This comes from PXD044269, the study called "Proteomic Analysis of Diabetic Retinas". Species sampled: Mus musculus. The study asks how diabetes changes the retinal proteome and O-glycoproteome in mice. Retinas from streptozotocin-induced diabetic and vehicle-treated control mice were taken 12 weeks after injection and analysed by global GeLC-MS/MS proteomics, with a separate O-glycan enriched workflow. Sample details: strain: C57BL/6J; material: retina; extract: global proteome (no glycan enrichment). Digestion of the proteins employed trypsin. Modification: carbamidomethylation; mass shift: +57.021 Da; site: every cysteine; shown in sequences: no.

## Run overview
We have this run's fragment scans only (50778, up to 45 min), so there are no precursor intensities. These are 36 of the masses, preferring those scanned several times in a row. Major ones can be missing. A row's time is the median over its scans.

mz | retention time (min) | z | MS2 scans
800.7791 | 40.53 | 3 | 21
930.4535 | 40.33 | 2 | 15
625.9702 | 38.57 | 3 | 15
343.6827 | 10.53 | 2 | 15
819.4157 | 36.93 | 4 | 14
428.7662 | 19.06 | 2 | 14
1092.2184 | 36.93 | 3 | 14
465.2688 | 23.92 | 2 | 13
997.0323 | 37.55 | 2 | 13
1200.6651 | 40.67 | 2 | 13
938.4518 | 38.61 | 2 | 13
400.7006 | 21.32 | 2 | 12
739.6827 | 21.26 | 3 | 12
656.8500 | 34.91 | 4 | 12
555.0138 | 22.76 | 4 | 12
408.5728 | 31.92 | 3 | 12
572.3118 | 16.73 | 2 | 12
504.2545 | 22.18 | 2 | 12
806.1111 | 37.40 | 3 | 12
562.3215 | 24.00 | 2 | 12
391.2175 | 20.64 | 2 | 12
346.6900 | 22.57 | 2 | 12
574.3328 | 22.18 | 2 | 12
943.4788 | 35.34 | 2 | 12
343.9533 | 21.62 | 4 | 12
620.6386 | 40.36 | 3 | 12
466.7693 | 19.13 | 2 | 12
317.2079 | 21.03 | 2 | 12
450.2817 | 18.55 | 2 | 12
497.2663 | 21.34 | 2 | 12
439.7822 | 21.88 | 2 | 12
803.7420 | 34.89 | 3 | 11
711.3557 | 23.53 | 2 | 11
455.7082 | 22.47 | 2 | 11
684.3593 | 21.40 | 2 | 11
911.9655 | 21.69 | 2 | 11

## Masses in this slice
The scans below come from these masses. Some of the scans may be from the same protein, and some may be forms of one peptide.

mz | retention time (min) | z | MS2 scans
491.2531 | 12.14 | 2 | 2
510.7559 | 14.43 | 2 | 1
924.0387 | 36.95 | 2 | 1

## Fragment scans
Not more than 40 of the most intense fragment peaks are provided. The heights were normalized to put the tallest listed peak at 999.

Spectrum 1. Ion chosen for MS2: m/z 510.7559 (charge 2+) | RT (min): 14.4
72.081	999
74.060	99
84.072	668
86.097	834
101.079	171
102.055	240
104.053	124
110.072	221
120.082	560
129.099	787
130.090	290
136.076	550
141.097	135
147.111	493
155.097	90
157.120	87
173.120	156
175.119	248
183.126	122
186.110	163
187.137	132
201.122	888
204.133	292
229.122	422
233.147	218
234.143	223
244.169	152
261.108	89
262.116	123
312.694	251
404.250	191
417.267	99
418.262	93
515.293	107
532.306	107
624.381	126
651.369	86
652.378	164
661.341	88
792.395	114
Peak annotations:
147.111  y1
234.143  y2
404.250  y4
532.306  y5
661.341  y6
792.395  y7
229.122  b2
201.122  a2
72.081  Imm-V
86.097  Imm-L/I
102.055  Imm-E
104.053  Imm-M
Peptide: VEMEQGLSK
Match probability: 0.99
Source protein: Hexokinase-2 (Hk2, O08528)

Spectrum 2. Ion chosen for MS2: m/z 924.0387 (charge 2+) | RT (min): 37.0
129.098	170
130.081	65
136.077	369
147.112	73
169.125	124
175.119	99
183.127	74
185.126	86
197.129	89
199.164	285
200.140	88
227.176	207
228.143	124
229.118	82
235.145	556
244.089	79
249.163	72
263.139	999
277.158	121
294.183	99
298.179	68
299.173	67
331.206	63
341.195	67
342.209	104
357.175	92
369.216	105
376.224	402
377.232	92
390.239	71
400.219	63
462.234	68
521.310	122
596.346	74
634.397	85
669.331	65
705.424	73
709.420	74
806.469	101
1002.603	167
Peak annotations:
147.112  y1
294.183  y2
521.310  y4
634.397  y5
705.424  y6
806.469  y7
1002.603  y9
263.139  b2
376.224  b3
277.158  y2-NH3
390.239  y3-NH3
235.145  a2
197.129  internal PV
227.176  internal II
229.118  internal LD
298.179  internal PVT
299.173  internal ALN
357.175  internal LDQ
369.216  internal PVTA
400.219  internal TALN
596.346  internal PVTALN
136.077  Imm-Y
Peptide: VYIILDQPVTALNLFK
Match probability: 0.99
Source protein: Tetratricopeptide repeat protein 8 (Ttc8, Q8VD72)

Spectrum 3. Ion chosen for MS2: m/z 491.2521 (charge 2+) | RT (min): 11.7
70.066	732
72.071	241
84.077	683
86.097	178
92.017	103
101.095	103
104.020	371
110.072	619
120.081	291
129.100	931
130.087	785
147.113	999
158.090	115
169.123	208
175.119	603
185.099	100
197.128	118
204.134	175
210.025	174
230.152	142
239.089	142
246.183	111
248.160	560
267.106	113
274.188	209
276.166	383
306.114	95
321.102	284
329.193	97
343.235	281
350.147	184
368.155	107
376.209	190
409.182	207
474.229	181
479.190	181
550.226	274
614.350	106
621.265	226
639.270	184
Peak annotations:
147.113  y1
246.183  y2
343.235  y3
614.350  y6
376.209  y7^2+
368.155  b3
639.270  b6
130.087  y1-NH3
350.147  b3-H2O
479.190  b4-H2O
550.226  b5-H2O
621.265  b6-H2O
197.128  internal PV
267.106  internal HE
409.182  internal HEAA
70.066  Imm-P
110.072  Imm-H
Peptide: ETHEAAPVK
Match probability: 0.99
Source protein: Hexokinase-2 (Hk2, O08528)

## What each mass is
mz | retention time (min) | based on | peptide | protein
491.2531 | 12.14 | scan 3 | ETHEAAPVK | Hk2
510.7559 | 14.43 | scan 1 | VEMEQGLSK | Hk2
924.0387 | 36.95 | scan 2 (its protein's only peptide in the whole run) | VYIILDQPVTALNLFK | Ttc8 (rests on one peptide)

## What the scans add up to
- Scans 1 and 3: 2 peptides of Hexokinase-2 (Hk2, O08528). These scans cover residues 493-510 of its 917 residues.